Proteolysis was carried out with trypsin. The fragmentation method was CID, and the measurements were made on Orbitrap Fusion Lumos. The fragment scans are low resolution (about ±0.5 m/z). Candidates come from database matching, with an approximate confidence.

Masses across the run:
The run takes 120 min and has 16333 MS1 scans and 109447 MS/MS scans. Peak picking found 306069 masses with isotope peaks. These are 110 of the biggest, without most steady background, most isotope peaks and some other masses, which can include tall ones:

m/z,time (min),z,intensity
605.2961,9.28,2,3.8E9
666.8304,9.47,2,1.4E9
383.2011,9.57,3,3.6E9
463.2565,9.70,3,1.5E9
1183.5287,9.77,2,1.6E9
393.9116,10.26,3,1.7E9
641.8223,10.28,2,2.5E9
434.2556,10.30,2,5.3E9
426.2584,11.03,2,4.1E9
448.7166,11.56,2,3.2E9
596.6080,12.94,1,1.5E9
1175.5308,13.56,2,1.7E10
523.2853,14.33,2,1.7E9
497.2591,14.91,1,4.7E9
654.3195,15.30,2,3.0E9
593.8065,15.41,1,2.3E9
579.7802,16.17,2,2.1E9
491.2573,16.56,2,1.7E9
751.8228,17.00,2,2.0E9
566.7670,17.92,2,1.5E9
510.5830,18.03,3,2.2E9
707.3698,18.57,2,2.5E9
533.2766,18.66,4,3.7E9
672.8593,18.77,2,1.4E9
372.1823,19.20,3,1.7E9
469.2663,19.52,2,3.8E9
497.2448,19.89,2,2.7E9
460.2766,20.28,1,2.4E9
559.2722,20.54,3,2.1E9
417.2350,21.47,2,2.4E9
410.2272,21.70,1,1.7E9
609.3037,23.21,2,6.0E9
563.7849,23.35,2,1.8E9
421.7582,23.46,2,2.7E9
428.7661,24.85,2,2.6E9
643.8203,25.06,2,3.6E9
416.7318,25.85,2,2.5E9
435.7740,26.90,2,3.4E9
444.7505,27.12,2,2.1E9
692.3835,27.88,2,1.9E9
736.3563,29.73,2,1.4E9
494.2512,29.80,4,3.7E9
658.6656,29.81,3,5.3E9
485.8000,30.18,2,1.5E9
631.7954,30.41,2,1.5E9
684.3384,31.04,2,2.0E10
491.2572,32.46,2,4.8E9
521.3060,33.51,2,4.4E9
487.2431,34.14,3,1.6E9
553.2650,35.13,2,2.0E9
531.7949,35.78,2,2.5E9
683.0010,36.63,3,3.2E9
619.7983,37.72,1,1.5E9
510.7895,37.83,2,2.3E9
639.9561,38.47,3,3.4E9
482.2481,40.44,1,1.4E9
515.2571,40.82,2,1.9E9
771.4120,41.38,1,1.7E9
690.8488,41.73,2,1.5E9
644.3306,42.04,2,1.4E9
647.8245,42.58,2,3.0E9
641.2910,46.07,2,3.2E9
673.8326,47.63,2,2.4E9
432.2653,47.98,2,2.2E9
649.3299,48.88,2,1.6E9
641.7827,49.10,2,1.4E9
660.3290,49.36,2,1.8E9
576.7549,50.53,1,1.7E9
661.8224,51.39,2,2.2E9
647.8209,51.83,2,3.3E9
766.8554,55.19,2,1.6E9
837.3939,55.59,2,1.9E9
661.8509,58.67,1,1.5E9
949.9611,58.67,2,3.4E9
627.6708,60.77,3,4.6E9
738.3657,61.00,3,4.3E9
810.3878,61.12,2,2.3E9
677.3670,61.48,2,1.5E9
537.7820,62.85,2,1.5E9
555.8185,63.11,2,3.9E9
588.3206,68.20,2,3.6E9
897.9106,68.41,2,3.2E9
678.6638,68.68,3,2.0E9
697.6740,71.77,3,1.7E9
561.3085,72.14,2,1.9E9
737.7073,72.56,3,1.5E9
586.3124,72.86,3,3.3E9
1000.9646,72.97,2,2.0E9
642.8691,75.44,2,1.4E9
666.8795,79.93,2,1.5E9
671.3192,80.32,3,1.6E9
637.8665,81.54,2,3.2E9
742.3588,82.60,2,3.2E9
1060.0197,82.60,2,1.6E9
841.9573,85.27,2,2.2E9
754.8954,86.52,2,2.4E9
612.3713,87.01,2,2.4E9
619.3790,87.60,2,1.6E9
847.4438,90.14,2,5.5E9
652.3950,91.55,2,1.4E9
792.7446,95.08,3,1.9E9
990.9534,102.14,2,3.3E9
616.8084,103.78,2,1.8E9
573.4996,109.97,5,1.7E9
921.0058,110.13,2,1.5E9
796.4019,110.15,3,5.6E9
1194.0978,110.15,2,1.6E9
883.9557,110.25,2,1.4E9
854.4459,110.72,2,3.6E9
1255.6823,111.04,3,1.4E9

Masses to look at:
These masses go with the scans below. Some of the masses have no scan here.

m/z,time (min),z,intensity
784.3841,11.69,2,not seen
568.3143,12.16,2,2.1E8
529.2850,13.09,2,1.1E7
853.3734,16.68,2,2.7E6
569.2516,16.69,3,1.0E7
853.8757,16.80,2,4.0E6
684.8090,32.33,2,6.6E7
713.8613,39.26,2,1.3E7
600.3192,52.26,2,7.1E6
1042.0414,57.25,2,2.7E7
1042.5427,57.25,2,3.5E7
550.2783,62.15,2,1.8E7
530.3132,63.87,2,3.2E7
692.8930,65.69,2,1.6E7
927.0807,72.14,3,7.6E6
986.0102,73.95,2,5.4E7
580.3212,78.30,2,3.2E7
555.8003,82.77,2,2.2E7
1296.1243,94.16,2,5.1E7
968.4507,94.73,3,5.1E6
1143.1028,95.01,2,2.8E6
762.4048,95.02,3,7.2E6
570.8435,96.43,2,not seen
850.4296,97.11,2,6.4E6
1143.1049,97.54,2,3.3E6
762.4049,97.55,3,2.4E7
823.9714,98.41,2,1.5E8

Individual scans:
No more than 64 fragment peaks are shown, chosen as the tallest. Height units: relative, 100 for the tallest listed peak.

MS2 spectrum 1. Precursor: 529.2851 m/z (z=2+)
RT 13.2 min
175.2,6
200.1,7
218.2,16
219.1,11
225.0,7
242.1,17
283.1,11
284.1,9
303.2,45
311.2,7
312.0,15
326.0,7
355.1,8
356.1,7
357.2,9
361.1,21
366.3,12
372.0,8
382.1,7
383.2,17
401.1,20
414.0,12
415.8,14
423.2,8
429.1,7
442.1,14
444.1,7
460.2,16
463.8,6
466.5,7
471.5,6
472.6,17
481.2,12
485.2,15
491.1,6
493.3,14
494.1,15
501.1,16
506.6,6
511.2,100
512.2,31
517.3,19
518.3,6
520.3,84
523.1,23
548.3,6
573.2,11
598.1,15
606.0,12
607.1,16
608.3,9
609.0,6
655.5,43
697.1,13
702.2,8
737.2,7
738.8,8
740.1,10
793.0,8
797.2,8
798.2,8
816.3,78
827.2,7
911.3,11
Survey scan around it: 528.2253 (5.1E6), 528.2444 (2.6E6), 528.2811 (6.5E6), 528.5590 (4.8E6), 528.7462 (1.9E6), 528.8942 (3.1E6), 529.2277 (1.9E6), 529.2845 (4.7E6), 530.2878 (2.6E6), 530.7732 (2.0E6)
Labelled peaks: {"175.2": "y(1) +R", "361.1": "y(3) +GE", "460.2": "y(4) +V", "573.2": "y(5) +I", "702.2": "y(6) +E", "816.3": "y(7) +N", "472.6": "y(8)++ +Q", "242.1": "b(2) +IQ", "485.2": "b(4) +NE", "598.1": "b(5) +I", "442.1": "y(4)-H2O", "225.0": "b(2)-NH3", "737.2": "b(7)-NH3", "520.3": "prec-H2O++"}
Proposed peptide: IQNEIVGER (prob. 99%)

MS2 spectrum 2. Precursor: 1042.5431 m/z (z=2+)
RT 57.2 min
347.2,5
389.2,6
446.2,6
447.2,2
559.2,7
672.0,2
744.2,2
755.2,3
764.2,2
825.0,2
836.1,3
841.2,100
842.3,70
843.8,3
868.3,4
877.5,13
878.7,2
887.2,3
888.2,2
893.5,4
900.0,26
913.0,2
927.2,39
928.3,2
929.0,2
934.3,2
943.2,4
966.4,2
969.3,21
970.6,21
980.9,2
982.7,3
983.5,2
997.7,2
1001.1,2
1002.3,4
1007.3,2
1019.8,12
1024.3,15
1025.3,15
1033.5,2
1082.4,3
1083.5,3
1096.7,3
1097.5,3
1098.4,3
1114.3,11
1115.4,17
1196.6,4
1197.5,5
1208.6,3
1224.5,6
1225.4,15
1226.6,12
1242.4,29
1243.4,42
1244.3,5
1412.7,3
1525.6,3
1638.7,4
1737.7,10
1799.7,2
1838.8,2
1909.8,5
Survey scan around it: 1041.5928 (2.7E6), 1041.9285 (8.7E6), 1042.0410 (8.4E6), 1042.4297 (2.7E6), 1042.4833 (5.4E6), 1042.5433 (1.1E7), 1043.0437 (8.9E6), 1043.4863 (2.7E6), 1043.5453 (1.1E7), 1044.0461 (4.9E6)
Labelled peaks: {"347.2": "y(3) +TAR", "446.2": "y(4) +V", "559.2": "y(5) +I", "841.2": "y(8) +PGQ", "969.3": "y(9) +Q", "1082.4": "y(10) +L", "1197.5": "y(11) +N[+0.9840]", "1412.7": "y(13) +SQ", "887.2": "b(9)", "1002.3": "b(10) +N[+0.9840]", "1115.4": "b(11) +L", "1243.4": "b(12) +Q", "1525.6": "b(15) +PGQ", "1638.7": "b(16) +I", "1737.7": "b(17) +V", "1838.8": "b(18) +T", "1909.8": "b(19) +A", "1225.4": "b(12)-H2O", "447.2": "y(4) M+1", "842.3": "y(8) M+1", "888.2": "b(9) M+1", "1226.6": "b(12)-H2O M+1", "1244.3": "b(12) M+1"}
Proposed peptide: VVVDSGDSQN[+0.9840]LQPGQIVTAR (prob. 40%) / VVVDSGDSQNLQ[+0.9840]PGQIVTAR (prob. 25%) / VVVDSGDSQNLQPGQ[+0.9840]IVTAR (prob. 10%) / VVVDSGDSQ[+0.9840]NLQPGQIVTAR (prob. 5%)

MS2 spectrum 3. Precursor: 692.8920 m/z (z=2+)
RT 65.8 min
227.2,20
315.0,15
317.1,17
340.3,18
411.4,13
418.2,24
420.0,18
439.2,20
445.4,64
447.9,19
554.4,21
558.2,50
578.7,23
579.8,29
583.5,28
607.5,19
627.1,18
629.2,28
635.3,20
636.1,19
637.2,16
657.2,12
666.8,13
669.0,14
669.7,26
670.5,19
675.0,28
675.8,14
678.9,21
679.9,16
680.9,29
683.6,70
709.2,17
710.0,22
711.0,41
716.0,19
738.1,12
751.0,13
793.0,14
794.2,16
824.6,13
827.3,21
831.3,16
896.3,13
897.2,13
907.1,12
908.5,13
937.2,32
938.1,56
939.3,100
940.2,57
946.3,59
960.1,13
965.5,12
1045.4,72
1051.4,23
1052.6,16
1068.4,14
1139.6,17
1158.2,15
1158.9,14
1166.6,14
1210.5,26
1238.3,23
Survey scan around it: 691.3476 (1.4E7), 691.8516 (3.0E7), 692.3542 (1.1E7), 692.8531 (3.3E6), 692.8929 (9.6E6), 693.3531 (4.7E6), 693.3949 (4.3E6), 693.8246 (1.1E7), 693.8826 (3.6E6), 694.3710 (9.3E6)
Labelled peaks: {"317.1": "y(3) +AAR", "558.2": "y(5) +IQ", "629.2": "y(6) +A", "831.3": "y(8) +DS", "946.3": "y(9) +D", "1045.4": "y(10) +V", "579.8": "y(11)++ +I", "227.2": "b(2) +IL", "340.3": "b(3) +I", "439.2": "b(4) +V", "554.4": "b(5) +D", "827.3": "b(8) +DSA", "1068.4": "b(10) +IQ", "1139.6": "b(11) +A", "1210.5": "b(12) +A", "1051.4": "b(10)-NH3", "683.6": "prec-H2O++", "1052.6": "b(10)-NH3 M+1"}
Proposed peptide: ILIVDDSAIQAAR (prob. 99%)

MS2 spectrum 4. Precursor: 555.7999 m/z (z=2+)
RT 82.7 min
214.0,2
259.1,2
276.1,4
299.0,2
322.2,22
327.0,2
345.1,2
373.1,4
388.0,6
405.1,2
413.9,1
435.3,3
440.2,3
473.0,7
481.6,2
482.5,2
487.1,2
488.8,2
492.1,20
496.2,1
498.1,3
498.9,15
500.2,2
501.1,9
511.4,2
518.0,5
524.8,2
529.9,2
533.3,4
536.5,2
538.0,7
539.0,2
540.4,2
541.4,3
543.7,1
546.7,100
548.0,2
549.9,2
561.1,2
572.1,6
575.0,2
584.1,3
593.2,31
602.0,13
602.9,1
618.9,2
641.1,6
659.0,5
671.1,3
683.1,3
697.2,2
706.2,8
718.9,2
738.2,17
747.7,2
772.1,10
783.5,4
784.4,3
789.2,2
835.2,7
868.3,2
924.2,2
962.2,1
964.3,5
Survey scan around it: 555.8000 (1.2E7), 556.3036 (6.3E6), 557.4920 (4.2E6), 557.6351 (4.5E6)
Labelled peaks: {"322.2": "y(2) +FR", "435.3": "y(3) +I", "492.1": "y(4) +G", "593.2": "y(5) +T", "706.2": "y(6) +I", "835.2": "y(7) +E", "276.1": "b(2) +QF", "518.0": "b(4) +EI", "388.0": "b(3)-NH3", "501.1": "b(4)-NH3", "602.0": "b(5)-NH3", "659.0": "b(6)-NH3", "772.1": "b(7)-NH3", "546.7": "prec-H2O++", "602.9": "b(5)-NH3 M+1"}
Proposed peptide: QFEITGIFR (prob. 99%)

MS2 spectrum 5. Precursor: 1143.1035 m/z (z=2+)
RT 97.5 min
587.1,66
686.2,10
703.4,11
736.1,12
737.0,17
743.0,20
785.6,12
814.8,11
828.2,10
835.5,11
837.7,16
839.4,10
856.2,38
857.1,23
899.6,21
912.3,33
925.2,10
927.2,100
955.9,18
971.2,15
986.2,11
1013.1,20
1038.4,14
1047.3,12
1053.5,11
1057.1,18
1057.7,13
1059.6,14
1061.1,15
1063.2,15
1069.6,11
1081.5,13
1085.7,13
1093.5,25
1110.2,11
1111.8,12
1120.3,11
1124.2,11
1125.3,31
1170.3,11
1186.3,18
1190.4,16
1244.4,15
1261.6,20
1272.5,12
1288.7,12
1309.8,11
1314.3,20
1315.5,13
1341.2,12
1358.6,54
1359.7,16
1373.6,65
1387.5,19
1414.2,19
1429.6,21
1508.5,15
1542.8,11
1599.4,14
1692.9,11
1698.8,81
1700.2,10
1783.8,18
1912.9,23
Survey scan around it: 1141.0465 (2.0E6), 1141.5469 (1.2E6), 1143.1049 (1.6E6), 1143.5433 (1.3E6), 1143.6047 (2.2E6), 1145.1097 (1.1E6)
Labelled peaks: {"686.2": "y(6)", "912.3": "y(8) +PE", "1261.6": "y(11) +GYE", "1358.6": "y(12) +P", "1429.6": "y(13) +A", "1542.8": "y(14) +I", "1698.8": "y(16) +GV", "587.1": "b(5)", "743.0": "b(7) +GV", "856.2": "b(8) +I", "927.2": "b(9) +A", "1081.5": "b(11) +PG", "1244.4": "b(12) +Y", "1373.6": "b(13) +E", "1783.8": "b(17)", "1912.9": "b(18) +E", "839.4": "b(8)-NH3", "828.2": "a(8)", "857.1": "b(8) M+1", "1359.7": "y(12) M+1"}
Proposed peptide: REVSDGVIAPGYEPEALELLK (prob. 99%)

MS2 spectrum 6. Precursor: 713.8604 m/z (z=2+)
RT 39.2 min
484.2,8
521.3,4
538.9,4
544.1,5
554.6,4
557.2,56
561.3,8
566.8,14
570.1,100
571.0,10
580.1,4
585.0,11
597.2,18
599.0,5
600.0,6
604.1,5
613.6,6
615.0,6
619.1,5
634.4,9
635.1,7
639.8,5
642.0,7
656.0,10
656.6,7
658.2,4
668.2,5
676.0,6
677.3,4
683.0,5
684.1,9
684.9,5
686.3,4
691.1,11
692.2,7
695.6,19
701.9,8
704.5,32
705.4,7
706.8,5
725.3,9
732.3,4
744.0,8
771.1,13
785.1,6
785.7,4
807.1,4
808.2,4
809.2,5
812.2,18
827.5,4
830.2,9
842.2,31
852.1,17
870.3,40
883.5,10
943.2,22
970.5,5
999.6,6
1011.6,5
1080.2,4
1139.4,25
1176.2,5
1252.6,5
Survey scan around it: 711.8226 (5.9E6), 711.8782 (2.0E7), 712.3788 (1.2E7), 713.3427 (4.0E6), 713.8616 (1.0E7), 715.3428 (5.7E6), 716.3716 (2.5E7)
Labelled peaks: {"557.2": "y(5)", "842.2": "y(8) +GEV", "943.2": "y(9) +T", "1139.4": "y(11) +PV", "570.1": "y(11)++", "484.2": "b(5)", "585.0": "b(6) +T", "771.1": "b(8) +GE", "870.3": "b(9) +V", "1252.6": "b(13)", "704.5": "prec-H2O++"}
Proposed peptide: GTEPVTGEVPLGDR (prob. 99%)

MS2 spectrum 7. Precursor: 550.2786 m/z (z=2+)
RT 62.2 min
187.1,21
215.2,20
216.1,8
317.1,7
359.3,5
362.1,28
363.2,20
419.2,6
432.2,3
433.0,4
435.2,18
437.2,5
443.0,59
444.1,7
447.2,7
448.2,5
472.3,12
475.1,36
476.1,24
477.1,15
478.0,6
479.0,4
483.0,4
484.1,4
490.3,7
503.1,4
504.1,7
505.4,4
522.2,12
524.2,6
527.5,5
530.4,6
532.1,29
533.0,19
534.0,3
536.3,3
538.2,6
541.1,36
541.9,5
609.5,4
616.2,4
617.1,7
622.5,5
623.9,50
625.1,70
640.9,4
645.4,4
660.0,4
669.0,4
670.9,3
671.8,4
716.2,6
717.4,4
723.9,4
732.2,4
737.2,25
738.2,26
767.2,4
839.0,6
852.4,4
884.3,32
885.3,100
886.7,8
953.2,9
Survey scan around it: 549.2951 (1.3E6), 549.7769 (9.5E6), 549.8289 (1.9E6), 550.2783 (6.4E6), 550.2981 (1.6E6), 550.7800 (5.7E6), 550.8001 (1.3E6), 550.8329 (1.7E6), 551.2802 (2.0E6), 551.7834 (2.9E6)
Labelled peaks: {"623.9": "y(5)", "737.2": "y(6) +I", "884.3": "y(7) +F", "443.0": "y(7)++", "215.2": "b(2) +DV", "362.1": "b(3) +F", "475.1": "b(4) +I", "187.1": "a(2)", "541.1": "prec-H2O++"}
Proposed peptide: DVFIFNDTK as its M+1 isotope (prob. 95%)

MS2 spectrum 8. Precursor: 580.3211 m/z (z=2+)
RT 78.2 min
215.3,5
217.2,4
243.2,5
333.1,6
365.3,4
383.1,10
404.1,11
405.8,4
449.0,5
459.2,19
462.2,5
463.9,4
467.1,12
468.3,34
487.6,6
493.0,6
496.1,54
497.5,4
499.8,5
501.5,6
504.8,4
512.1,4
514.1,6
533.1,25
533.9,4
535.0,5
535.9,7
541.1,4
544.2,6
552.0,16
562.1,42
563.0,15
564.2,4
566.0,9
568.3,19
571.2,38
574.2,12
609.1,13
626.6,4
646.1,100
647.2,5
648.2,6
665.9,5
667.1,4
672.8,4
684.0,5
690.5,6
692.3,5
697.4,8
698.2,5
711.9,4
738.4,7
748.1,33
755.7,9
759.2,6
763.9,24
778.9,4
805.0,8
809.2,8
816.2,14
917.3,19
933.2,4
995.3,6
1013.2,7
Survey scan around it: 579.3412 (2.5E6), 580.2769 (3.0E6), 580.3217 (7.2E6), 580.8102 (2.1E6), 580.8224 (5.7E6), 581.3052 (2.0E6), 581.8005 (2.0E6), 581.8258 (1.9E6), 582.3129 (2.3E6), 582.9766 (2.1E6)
Labelled peaks: {"333.1": "y(2) +WK", "404.1": "y(3) +A", "533.1": "y(4) +E", "646.1": "y(5) +I", "759.2": "y(6) +I", "816.2": "y(7) +G", "917.3": "y(8) +T", "459.2": "y(8)++", "514.1": "b(5)", "1013.2": "b(9)", "383.1": "b(4)-H2O", "496.1": "b(5)-H2O", "609.1": "b(6)-H2O", "809.2": "b(8)-H2O", "995.3": "b(9)-H2O", "571.2": "prec-H2O++", "533.9": "y(4) M+1", "647.2": "y(5) M+1"}
Proposed peptide: ELTGIIEAWK (prob. 99%)

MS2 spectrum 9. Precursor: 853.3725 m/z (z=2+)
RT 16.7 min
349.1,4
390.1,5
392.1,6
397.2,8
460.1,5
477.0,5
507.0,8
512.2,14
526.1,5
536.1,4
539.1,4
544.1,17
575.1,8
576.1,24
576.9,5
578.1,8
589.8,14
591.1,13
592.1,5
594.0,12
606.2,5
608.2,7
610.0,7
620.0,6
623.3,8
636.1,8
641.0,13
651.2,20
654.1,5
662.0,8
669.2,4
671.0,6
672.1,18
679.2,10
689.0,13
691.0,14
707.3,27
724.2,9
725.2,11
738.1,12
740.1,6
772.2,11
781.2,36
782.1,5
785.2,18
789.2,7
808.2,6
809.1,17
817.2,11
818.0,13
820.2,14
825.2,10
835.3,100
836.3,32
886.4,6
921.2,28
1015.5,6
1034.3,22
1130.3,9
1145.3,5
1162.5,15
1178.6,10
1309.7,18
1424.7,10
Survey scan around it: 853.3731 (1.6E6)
Labelled peaks: {"576.1": "y(5)", "691.0": "y(6) +D", "820.2": "y(7) +E", "921.2": "y(8) +T", "1034.3": "y(9) +L", "1162.5": "y(10) +Q", "1424.7": "y(12) +DF", "781.2": "y(13)++ +H", "397.2": "b(4)", "544.1": "b(5) +F", "672.1": "b(6) +Q", "785.2": "b(7) +L", "886.4": "b(8) +T", "1015.5": "b(9) +E", "1130.3": "b(10) +D", "1145.3": "y(10)-NH3", "526.1": "b(5)-H2O", "654.1": "b(6)-H2O", "576.9": "y(5) M+1"}
Proposed peptide: GSHDFQLTEDTNGER (prob. 99%)

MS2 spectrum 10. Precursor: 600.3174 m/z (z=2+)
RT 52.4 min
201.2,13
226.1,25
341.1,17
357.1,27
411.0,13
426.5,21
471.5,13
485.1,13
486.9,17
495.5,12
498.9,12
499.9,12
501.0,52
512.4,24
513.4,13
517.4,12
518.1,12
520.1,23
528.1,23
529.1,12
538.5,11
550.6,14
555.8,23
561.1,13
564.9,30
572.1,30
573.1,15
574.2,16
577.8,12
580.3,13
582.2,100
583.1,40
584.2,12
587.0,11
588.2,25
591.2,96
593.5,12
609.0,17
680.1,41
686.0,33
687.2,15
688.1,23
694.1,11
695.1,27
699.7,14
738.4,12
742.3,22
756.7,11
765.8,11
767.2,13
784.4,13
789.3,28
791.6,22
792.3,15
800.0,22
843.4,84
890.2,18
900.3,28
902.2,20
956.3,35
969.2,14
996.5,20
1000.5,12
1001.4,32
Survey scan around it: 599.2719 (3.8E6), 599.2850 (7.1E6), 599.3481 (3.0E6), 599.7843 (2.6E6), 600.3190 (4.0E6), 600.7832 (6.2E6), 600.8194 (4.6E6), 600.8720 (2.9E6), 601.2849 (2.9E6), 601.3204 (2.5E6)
Labelled peaks: {"609.0": "y(5)", "680.1": "y(6) +A", "843.4": "y(7) +Y", "956.3": "y(8) +I", "357.1": "b(4)", "520.1": "b(5) +Y"}
Proposed peptide: GSVIYADLAYK (prob. 98%)

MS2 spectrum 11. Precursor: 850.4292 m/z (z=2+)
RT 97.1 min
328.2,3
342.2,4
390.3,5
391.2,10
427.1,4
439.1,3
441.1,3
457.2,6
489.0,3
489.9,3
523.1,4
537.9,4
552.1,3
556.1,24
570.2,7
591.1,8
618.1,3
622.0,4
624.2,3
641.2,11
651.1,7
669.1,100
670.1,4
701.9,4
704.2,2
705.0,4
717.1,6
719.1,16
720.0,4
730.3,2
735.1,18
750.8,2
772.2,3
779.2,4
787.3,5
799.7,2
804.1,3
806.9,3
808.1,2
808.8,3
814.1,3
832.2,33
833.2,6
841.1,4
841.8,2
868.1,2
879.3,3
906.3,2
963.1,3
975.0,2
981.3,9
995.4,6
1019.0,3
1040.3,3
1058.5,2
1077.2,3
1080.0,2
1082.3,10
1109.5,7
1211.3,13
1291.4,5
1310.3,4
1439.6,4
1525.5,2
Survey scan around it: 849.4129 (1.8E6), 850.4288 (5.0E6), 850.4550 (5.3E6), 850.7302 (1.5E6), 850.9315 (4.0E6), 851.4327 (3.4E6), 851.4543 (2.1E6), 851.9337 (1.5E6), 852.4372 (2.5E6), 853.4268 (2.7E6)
Labelled peaks: none
Proposed peptide: unidentified

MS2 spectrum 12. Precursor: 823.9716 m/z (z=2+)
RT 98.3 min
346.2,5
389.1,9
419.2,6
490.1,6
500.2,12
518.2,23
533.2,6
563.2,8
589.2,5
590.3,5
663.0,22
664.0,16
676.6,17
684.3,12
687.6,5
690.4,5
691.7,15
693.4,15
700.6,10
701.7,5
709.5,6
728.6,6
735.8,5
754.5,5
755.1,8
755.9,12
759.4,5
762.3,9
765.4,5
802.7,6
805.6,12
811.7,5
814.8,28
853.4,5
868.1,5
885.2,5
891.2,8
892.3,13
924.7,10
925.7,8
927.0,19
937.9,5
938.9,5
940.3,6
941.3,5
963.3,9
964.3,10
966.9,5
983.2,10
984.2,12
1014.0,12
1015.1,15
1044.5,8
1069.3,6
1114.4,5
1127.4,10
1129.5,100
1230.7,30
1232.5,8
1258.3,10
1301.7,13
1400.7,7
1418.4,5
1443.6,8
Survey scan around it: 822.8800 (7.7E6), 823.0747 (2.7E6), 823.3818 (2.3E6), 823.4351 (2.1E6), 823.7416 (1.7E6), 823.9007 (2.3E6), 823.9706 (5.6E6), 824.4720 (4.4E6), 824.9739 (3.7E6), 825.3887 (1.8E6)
Labelled peaks: {"533.2": "y(5)", "1129.5": "y(11)", "1230.7": "y(12) +T", "1301.7": "y(13) +A", "1400.7": "y(14) +V", "346.2": "b(3) +FVV", "518.2": "b(5) +AT", "500.2": "b(5)-H2O", "389.1": "a(4)", "490.1": "a(5)", "814.8": "prec-H2O++"}
Proposed peptide: FVVATPTSIVVEGISK (prob. 65%)

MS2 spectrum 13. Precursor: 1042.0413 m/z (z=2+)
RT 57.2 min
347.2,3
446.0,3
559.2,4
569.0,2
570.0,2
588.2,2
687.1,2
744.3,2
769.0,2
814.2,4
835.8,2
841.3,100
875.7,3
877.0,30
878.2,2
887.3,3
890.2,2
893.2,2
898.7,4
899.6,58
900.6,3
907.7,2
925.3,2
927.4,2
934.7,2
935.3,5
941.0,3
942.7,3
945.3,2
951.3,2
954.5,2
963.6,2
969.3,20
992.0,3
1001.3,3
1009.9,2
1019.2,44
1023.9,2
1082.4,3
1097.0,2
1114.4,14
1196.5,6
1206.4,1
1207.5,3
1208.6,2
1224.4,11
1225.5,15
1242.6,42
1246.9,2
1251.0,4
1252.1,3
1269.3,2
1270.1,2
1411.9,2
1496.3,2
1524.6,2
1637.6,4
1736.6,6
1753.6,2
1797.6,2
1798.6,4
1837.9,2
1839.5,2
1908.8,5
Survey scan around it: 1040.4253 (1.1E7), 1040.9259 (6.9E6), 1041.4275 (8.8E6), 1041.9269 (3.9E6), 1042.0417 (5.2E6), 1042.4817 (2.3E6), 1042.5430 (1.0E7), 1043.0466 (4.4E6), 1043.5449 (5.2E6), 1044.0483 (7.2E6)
Labelled peaks: {"347.2": "y(3) +TAR", "446.0": "y(4) +V", "559.2": "y(5) +I", "744.3": "y(7) +GQ", "841.3": "y(8) +P", "969.3": "y(9) +Q", "1082.4": "y(10) +L", "1196.5": "y(11) +N", "835.8": "y(16)++", "893.2": "y(17)++ +D", "887.3": "b(9)", "1001.3": "b(10) +N", "1114.4": "b(11) +L", "1242.6": "b(12) +Q", "1524.6": "b(15) +PGQ", "1637.6": "b(16) +I", "1736.6": "b(17) +V", "1908.8": "b(19) +TA", "1224.4": "b(12)-H2O", "1225.5": "b(12)-NH3"}
Proposed peptide: VVVDSGDSQNLQPGQIVTAR (prob. 99%)

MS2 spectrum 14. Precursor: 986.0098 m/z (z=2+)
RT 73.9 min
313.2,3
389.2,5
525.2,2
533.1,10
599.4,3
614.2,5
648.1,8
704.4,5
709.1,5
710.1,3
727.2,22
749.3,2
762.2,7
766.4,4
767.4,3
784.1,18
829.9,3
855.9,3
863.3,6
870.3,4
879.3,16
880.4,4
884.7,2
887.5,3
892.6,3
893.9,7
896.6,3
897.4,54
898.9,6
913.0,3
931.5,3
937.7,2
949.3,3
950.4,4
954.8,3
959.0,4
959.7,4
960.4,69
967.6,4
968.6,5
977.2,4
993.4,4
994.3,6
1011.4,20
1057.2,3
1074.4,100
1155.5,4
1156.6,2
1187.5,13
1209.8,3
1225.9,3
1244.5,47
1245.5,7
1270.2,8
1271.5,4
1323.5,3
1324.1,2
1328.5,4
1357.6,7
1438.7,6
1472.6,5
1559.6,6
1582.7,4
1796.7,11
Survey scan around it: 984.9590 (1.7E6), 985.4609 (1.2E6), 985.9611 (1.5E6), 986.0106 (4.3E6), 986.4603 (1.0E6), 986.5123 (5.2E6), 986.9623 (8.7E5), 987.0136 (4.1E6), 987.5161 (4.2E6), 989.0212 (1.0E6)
Labelled peaks: {"389.2": "y(3) +TIR", "533.1": "y(5) +GS", "648.1": "y(6) +D", "762.2": "y(7) +N", "863.3": "y(8) +T", "960.4": "y(9) +P", "1074.4": "y(10) +N", "1187.5": "y(11) +I", "1244.5": "y(12) +G", "1357.6": "y(13) +L", "1472.6": "y(14) +D", "1559.6": "y(15) +S", "829.9": "y(16)++ +V", "893.9": "y(17)++ +Q", "950.4": "y(18)++ +I", "313.2": "b(3) +AIQ", "614.2": "b(6) +VSD", "727.2": "b(7) +L", "784.1": "b(8) +G", "897.4": "b(9) +I", "1011.4": "b(10) +N", "1323.5": "b(13) +PTN", "1582.7": "b(16) +DGS", "1796.7": "b(18) +TI", "879.3": "b(9)-H2O", "993.4": "b(10)-H2O", "994.3": "b(10)-NH3", "1245.5": "y(12) M+1"}
Proposed peptide: AIQVSDLGINPTNDGSTIR (prob. 99%)

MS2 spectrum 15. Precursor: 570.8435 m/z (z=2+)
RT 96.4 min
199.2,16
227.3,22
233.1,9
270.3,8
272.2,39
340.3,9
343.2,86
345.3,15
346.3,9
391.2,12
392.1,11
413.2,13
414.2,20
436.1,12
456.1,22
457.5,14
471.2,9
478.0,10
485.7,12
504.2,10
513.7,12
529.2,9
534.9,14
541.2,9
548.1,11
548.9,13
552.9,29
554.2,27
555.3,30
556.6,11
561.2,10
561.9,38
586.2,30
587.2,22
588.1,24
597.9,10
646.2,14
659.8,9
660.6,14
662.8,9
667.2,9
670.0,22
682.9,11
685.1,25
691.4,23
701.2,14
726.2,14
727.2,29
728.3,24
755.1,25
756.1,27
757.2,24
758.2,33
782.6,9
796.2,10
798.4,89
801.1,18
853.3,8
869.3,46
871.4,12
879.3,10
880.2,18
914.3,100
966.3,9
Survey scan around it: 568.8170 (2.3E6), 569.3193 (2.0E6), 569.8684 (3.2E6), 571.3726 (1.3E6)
Labelled peaks: {"272.2": "y(2) +PR", "343.2": "y(3) +A", "456.1": "y(4) +L", "555.3": "y(5) +V", "801.1": "y(7) +MD", "914.3": "y(8) +L", "340.3": "b(3) +IIL", "471.2": "b(4) +M", "586.2": "b(5) +D", "685.1": "b(6) +V", "798.4": "b(7) +L", "869.3": "b(8) +A", "966.3": "b(9) +P", "667.2": "b(6)-H2O", "199.2": "a(2)", "561.9": "prec-H2O++"}
Proposed peptide: IILMDVLAPR (prob. 99%)

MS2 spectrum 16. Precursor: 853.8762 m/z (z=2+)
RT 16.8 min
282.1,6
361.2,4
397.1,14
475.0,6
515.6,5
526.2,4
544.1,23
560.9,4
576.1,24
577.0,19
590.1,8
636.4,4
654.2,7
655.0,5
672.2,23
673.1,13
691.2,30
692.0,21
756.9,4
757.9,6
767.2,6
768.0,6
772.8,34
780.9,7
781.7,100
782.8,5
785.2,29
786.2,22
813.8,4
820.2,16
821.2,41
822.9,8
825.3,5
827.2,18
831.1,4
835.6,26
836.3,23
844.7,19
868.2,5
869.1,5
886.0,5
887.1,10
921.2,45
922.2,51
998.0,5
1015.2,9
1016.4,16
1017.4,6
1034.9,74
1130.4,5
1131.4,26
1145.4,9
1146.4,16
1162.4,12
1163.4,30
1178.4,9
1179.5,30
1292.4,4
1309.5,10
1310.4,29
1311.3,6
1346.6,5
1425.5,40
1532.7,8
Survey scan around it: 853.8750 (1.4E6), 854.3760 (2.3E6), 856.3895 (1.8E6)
Labelled peaks: {"361.2": "y(3) +GER", "475.0": "y(4) +N", "576.1": "y(5) +T", "691.2": "y(6) +D", "820.2": "y(7) +E", "921.2": "y(8) +T", "1162.4": "y(10) +QL", "1309.5": "y(11) +F", "781.7": "y(13)++ +HD", "825.3": "y(14)++ +S", "282.1": "b(3) +GSH", "397.1": "b(4) +D", "544.1": "b(5) +F", "672.2": "b(6) +Q", "785.2": "b(7) +L", "1015.2": "b(9) +TE", "1130.4": "b(10) +D", "1016.4": "y(9)-H2O", "1145.4": "y(10)-NH3", "1292.4": "y(11)-NH3", "526.2": "b(5)-H2O", "654.2": "b(6)-H2O", "767.2": "b(7)-H2O", "868.2": "b(8)-H2O", "673.1": "b(6) M+1"}
Proposed peptide: GSHDFQLTEDTNGER as its M+1 isotope (prob. 95%)

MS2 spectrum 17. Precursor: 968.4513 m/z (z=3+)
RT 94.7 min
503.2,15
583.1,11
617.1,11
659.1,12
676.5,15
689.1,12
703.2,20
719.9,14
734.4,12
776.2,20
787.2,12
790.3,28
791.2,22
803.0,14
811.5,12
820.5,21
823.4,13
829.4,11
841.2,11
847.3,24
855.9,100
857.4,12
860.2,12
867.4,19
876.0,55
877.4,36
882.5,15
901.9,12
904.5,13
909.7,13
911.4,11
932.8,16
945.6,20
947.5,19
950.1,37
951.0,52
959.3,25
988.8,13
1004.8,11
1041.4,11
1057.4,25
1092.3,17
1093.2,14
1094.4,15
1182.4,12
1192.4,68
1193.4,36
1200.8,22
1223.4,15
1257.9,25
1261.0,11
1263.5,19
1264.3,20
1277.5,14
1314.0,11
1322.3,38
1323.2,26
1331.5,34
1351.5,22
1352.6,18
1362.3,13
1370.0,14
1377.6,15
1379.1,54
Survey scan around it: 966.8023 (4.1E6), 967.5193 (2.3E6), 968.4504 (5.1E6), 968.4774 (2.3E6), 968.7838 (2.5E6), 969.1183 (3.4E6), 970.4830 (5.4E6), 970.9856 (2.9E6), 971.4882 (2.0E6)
Labelled peaks: {"503.2": "y(4)", "703.2": "y(6) +SL", "790.3": "y(7) +S", "877.4": "y(8) +S", "1192.4": "y(10) +C[+125.0477]S", "1263.5": "y(11) +A", "1377.6": "y(12) +N", "776.2": "y(14)++ +SS", "1331.5": "y(24)++", "1094.4": "b(9)", "1223.4": "b(10) +E", "1351.5": "b(12) +GA", "676.5": "b(12)++", "719.9": "b(13)++ +S", "820.5": "b(15)++ +SN", "855.9": "b(16)++ +A", "1322.3": "b(24)++", "1379.1": "b(25)++ +L", "1193.4": "y(10) M+1", "1352.6": "b(12) M+1"}
Proposed peptide: LQAWVMHDIEGASSNAC[+125.0477]SSSSLNELK as its M+1 isotope (prob. 99%)

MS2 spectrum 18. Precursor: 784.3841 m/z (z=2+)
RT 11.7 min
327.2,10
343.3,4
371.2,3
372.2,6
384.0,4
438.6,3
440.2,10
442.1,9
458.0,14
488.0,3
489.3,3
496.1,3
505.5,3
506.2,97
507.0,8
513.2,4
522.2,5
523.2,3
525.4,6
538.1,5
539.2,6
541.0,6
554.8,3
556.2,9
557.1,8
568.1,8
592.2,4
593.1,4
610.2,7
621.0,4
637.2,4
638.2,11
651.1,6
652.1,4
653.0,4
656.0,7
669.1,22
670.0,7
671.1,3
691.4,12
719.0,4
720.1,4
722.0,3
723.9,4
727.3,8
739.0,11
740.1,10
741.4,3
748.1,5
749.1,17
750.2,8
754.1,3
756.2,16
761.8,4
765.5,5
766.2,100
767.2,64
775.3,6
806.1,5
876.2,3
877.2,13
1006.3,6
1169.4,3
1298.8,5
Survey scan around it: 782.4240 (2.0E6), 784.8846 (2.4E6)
Labelled peaks: {"806.1": "y(7)", "877.2": "y(8) +A", "1006.3": "y(9) +E", "1169.4": "y(10) +Y", "691.4": "b(5)", "876.2": "b(7) +AN", "371.2": "a(3)", "775.3": "prec-H2O++"}
Proposed peptide: LREYEANGQGFQR (prob. 90%)

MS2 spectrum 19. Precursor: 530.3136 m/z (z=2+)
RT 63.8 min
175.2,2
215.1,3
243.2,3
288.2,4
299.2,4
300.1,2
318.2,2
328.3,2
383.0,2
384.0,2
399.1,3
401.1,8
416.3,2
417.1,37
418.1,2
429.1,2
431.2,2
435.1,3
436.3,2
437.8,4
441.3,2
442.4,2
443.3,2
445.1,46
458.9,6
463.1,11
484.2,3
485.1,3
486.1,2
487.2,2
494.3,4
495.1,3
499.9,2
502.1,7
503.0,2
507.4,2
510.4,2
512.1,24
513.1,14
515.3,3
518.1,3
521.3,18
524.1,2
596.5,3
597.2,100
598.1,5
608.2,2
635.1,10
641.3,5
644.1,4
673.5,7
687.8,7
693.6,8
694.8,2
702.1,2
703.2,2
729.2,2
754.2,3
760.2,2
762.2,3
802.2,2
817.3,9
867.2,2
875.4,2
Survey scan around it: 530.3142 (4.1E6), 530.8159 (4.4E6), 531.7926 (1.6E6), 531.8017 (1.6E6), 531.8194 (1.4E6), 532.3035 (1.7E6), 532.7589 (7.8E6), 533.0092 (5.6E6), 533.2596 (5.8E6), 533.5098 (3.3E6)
Labelled peaks: {"288.2": "y(2) +IR", "401.1": "y(3) +I", "597.2": "y(5) +PV", "817.3": "y(7) +GY", "243.2": "b(2) +EL", "463.1": "b(4) +GY", "445.1": "b(4)-H2O", "641.3": "b(6)-H2O", "754.2": "b(7)-H2O", "215.1": "a(2)", "435.1": "a(4)", "521.3": "prec-H2O++", "598.1": "y(5) M+1"}
Proposed peptide: ELGYPVIIR (prob. 99%)

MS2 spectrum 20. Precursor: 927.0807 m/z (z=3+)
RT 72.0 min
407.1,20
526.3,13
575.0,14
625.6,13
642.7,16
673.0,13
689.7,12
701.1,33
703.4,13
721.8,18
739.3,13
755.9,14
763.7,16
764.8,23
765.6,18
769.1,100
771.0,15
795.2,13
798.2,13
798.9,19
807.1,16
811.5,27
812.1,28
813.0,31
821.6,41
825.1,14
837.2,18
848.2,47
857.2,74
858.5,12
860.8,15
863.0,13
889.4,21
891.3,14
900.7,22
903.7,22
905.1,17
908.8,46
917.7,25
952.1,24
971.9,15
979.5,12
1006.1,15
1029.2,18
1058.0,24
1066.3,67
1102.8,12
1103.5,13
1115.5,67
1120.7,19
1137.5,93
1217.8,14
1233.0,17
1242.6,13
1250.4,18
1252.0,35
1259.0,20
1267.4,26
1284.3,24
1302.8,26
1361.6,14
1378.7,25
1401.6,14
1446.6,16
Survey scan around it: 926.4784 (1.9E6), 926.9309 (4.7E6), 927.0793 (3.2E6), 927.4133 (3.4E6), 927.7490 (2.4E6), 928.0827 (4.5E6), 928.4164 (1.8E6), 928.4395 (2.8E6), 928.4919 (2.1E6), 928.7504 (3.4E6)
Labelled peaks: {"837.2": "y(7)", "1066.3": "y(9) +ND", "1137.5": "y(10) +A", "1250.4": "y(11) +L", "1378.7": "y(12) +Q", "689.7": "y(12)++", "739.3": "y(13)++ +V", "1401.6": "b(13)", "701.1": "b(13)++", "765.6": "b(14)++ +Q", "821.6": "b(15)++ +L", "857.2": "b(16)++ +A", "971.9": "b(18)++ +ND", "1102.8": "b(20)++ +DF", "1267.4": "b(23)++ +TEV", "642.7": "b(12)-H2O++", "813.0": "b(15)-H2O++"}
Proposed peptide: TPGREDDDDETAVQLANDDFTEVAR (prob. 99%)

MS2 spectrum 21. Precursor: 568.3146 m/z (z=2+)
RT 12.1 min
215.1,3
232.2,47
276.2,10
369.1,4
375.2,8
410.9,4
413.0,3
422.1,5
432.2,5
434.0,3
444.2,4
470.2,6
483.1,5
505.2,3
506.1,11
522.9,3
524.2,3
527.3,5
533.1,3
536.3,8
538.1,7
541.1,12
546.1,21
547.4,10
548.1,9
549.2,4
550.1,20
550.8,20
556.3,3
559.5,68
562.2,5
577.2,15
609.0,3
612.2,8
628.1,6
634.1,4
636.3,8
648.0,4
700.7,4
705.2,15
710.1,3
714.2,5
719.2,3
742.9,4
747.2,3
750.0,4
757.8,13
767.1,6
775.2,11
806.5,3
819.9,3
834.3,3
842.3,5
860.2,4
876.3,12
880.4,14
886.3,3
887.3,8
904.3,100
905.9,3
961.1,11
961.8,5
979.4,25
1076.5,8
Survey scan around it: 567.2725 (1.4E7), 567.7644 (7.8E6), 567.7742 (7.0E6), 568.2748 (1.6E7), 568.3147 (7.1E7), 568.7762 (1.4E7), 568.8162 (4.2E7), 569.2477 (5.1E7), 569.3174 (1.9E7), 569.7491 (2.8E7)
Labelled peaks: {"232.2": "y(2) +GR", "609.0": "y(5) +TFE", "710.1": "y(6) +T", "767.1": "y(7) +G", "880.4": "y(8) +I", "979.4": "y(9) +V", "369.1": "b(3) +RVI", "527.3": "b(5) +GT", "628.1": "b(6) +T", "775.2": "b(7) +F", "904.3": "b(8) +E", "886.3": "b(8)-H2O", "887.3": "b(8)-NH3", "876.3": "a(8)", "559.5": "prec-H2O++"}
Proposed peptide: RVIGTTFEGR (prob. 99%)

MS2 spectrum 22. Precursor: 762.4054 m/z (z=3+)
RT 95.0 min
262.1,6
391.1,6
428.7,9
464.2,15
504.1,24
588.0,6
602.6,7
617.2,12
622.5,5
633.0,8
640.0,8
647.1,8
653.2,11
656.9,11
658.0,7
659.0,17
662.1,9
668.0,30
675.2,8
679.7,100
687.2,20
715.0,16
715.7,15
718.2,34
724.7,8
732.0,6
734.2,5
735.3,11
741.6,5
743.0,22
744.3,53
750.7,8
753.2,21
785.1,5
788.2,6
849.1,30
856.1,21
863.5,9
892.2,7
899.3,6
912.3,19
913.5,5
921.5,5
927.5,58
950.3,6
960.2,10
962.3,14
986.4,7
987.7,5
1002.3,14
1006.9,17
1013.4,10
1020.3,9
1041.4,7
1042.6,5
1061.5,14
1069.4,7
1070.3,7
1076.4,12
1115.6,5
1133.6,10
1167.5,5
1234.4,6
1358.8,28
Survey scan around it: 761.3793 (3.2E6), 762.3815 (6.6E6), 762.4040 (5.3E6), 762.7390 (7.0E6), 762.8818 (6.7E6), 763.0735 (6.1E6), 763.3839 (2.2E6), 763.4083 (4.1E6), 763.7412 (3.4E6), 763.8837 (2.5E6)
The same neutral mass as scan 5, at another charge, but 3 min earlier. Recurring here: that scan's b(7), b(8), b(9) and y(8).
Labelled peaks: {"912.3": "y(8)", "1041.4": "y(9) +E", "602.6": "y(10)++ +Y", "679.7": "y(12)++ +PG", "715.7": "y(13)++ +A", "743.0": "b(7)", "856.1": "b(8) +I", "428.7": "b(8)++", "927.5": "b(9) +A", "464.2": "b(9)++", "687.2": "b(13)++", "892.2": "b(17)++", "1013.4": "b(19)++ +EL", "504.1": "b(10)-NH3++ or b(10)-H2O++", "1061.5": "b(20)-NH3++ or b(20)-H2O++", "1042.6": "y(9) M+1"}
Proposed peptide: REVSDGVIAPGYEPEALELLK (prob. 90%)

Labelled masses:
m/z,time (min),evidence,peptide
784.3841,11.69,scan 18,LREYEANGQGFQR
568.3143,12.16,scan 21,RVIGTTFEGR
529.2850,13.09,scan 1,IQNEIVGER
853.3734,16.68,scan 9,GSHDFQLTEDTNGER
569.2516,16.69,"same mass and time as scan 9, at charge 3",GSHDFQLTEDTNGER
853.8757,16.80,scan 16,GSHDFQLTEDTNGER as its M+1 isotope
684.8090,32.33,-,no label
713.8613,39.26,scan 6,GTEPVTGEVPLGDR
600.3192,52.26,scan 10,GSVIYADLAYK
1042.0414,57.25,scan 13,VVVDSGDSQNLQPGQIVTAR
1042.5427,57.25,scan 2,VVVDSGDSQN[+0.9840]LQPGQIVTAR (uncertain)
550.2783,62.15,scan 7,DVFIFNDTK as its M+1 isotope
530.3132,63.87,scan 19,ELGYPVIIR
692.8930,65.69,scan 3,ILIVDDSAIQAAR
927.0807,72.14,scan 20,TPGREDDDDETAVQLANDDFTEVAR
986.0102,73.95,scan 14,AIQVSDLGINPTNDGSTIR
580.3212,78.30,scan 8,ELTGIIEAWK
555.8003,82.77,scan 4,QFEITGIFR
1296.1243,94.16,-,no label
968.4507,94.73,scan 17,LQAWVMHDIEGASSNAC[+125.0477]SSSSLNELK as its M+1 isotope
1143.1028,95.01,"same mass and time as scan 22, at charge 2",REVSDGVIAPGYEPEALELLK
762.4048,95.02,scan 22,REVSDGVIAPGYEPEALELLK
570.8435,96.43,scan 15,IILMDVLAPR
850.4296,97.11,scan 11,no label
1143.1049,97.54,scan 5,REVSDGVIAPGYEPEALELLK
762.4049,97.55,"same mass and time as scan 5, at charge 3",REVSDGVIAPGYEPEALELLK
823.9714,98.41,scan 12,FVVATPTSIVVEGISK (uncertain)